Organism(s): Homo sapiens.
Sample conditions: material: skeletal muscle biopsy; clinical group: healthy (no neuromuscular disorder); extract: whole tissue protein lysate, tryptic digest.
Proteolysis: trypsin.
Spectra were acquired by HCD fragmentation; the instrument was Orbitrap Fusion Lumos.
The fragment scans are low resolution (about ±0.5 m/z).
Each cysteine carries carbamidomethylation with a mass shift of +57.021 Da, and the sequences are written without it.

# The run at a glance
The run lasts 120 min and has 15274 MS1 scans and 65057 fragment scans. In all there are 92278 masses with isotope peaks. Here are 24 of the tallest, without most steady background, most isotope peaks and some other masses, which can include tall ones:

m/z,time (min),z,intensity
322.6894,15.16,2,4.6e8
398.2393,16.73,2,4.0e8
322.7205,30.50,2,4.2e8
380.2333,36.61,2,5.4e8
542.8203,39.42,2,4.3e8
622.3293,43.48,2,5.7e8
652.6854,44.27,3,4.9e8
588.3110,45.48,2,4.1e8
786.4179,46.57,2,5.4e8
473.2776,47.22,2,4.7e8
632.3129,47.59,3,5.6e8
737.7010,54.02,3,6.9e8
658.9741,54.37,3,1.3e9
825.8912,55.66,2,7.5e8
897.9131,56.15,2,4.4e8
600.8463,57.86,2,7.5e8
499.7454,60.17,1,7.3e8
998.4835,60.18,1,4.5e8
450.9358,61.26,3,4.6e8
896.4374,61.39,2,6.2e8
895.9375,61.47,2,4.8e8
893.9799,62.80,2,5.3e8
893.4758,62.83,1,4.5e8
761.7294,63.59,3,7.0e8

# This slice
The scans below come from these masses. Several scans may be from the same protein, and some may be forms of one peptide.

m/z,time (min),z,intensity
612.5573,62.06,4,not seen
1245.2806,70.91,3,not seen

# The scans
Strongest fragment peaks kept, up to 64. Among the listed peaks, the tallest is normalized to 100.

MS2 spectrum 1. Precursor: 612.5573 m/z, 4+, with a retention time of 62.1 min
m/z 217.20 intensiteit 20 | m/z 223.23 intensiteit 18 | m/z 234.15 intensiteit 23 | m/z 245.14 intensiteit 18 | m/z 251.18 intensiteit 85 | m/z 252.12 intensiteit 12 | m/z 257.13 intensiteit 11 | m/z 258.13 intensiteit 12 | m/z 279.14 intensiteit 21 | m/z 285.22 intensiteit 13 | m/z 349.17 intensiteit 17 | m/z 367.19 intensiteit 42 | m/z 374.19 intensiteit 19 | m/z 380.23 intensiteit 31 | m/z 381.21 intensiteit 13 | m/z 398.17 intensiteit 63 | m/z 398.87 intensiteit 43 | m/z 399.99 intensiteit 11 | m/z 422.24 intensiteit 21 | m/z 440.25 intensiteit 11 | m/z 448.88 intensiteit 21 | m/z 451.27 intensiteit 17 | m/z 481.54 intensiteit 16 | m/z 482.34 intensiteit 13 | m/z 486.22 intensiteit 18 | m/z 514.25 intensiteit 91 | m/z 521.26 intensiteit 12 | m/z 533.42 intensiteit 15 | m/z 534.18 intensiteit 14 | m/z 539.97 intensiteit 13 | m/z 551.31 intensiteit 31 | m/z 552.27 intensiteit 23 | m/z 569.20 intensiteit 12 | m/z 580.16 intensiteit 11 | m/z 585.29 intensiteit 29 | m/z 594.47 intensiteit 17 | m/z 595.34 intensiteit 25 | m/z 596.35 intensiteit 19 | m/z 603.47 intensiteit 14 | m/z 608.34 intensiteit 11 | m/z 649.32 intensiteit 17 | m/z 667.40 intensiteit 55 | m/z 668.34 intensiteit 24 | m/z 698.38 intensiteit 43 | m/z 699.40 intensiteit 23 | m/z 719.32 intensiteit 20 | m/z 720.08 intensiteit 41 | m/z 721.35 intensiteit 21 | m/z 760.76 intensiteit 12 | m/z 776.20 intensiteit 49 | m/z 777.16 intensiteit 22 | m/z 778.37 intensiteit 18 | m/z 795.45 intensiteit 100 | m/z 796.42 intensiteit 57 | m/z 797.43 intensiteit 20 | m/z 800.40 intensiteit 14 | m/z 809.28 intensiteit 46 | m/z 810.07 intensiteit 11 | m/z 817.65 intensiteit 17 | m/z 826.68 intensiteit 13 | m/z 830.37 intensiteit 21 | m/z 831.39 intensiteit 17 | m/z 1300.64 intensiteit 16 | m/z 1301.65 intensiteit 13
Candidate: LHEATDYPWRPALTPFEFQK selected as M+1
How sure: 0.40
Not ruled out: LHEATDYPWR(+0.98)PALTPFEFQK (confidence 0.05)
Protein: Laminin subunit gamma-1 (LAMC1, P11047), if the peptide is right
Ions assigned, assuming the first: 223.23 -> a2, 251.18 -> b2, 257.13 -> y2-H2O, 258.13 -> y2-NH3, 380.23 -> b3, 398.17 -> y6++, 422.24 -> y3, 448.88 -> y7++, 451.27 -> b4, 539.97 -> y13+++, 551.31 -> y4, 649.32 -> b6-H2O, 667.40 -> y11++ or b6, 698.38 -> y5, 699.40 -> y5 M+1, 719.32 -> b12++, 760.76 -> y12++, 776.20 -> b13++, 795.45 -> y6, 796.42 -> y6 M+1, 809.28 -> y13++, 817.65 -> b14-H2O++, 826.68 -> b14++, 830.37 -> b7

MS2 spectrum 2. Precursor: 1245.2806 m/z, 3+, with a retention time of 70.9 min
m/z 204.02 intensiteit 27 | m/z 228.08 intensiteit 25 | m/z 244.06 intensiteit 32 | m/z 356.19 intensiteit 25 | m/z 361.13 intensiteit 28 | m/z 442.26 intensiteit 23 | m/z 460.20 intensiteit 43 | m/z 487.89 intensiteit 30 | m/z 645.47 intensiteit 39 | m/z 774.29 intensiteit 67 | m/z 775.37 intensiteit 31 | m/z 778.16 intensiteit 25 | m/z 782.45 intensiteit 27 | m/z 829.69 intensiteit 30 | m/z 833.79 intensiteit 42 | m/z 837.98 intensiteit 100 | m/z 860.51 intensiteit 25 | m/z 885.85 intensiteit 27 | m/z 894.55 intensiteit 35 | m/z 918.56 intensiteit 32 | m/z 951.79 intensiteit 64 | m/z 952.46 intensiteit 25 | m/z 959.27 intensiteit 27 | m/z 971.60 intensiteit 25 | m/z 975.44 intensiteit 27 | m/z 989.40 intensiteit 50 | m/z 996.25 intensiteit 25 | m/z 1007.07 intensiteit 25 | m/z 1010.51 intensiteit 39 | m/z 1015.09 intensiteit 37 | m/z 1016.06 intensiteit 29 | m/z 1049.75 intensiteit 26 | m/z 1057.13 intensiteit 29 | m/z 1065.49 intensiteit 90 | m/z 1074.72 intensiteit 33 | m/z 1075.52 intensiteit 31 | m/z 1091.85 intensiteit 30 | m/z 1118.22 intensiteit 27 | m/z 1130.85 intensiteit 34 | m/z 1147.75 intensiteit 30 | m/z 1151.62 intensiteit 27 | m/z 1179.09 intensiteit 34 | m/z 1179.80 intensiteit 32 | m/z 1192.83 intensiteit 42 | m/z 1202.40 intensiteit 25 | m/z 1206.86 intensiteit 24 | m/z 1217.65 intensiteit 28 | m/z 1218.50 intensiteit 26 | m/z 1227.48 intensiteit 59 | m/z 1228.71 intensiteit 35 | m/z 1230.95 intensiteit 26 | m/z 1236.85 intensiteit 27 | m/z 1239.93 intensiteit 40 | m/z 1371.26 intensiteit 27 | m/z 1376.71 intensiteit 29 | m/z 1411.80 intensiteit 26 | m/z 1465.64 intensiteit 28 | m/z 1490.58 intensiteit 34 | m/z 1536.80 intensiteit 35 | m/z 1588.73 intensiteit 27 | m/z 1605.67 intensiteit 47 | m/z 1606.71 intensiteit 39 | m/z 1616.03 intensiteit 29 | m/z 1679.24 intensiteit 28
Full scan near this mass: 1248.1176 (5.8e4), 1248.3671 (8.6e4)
Candidate: KPLNFQNLPEHLDQLLQVDNEEEESQGQVEGR selected as M+1
How sure: 0.85
Protein: E3 ubiquitin-protein ligase RNF123 (RNF123, Q5XPI4)
Ions assigned: 361.13 -> y3, 442.26 -> y4-H2O, 460.20 -> y4, 645.47 -> y6, 829.69 -> b21+++, 837.98 -> b14++, 860.51 -> y8, 894.55 -> b15++ or y23+++, 989.40 -> y9, 1015.09 -> b17++, 1091.85 -> b28+++, 1151.62 -> y20++, 1179.09 -> b20++, 1202.40 -> y31+++, 1376.71 -> y12, 1490.58 -> y13, 1605.67 -> y14, 1606.71 -> y14 M+1

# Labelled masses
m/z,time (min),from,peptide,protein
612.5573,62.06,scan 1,LHEATDYPWRPALTPFEFQK selected as M+1 (only a guess),"LAMC1, if the peptide is right"
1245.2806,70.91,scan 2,KPLNFQNLPEHLDQLLQVDNEEEESQGQVEGR selected as M+1,RNF123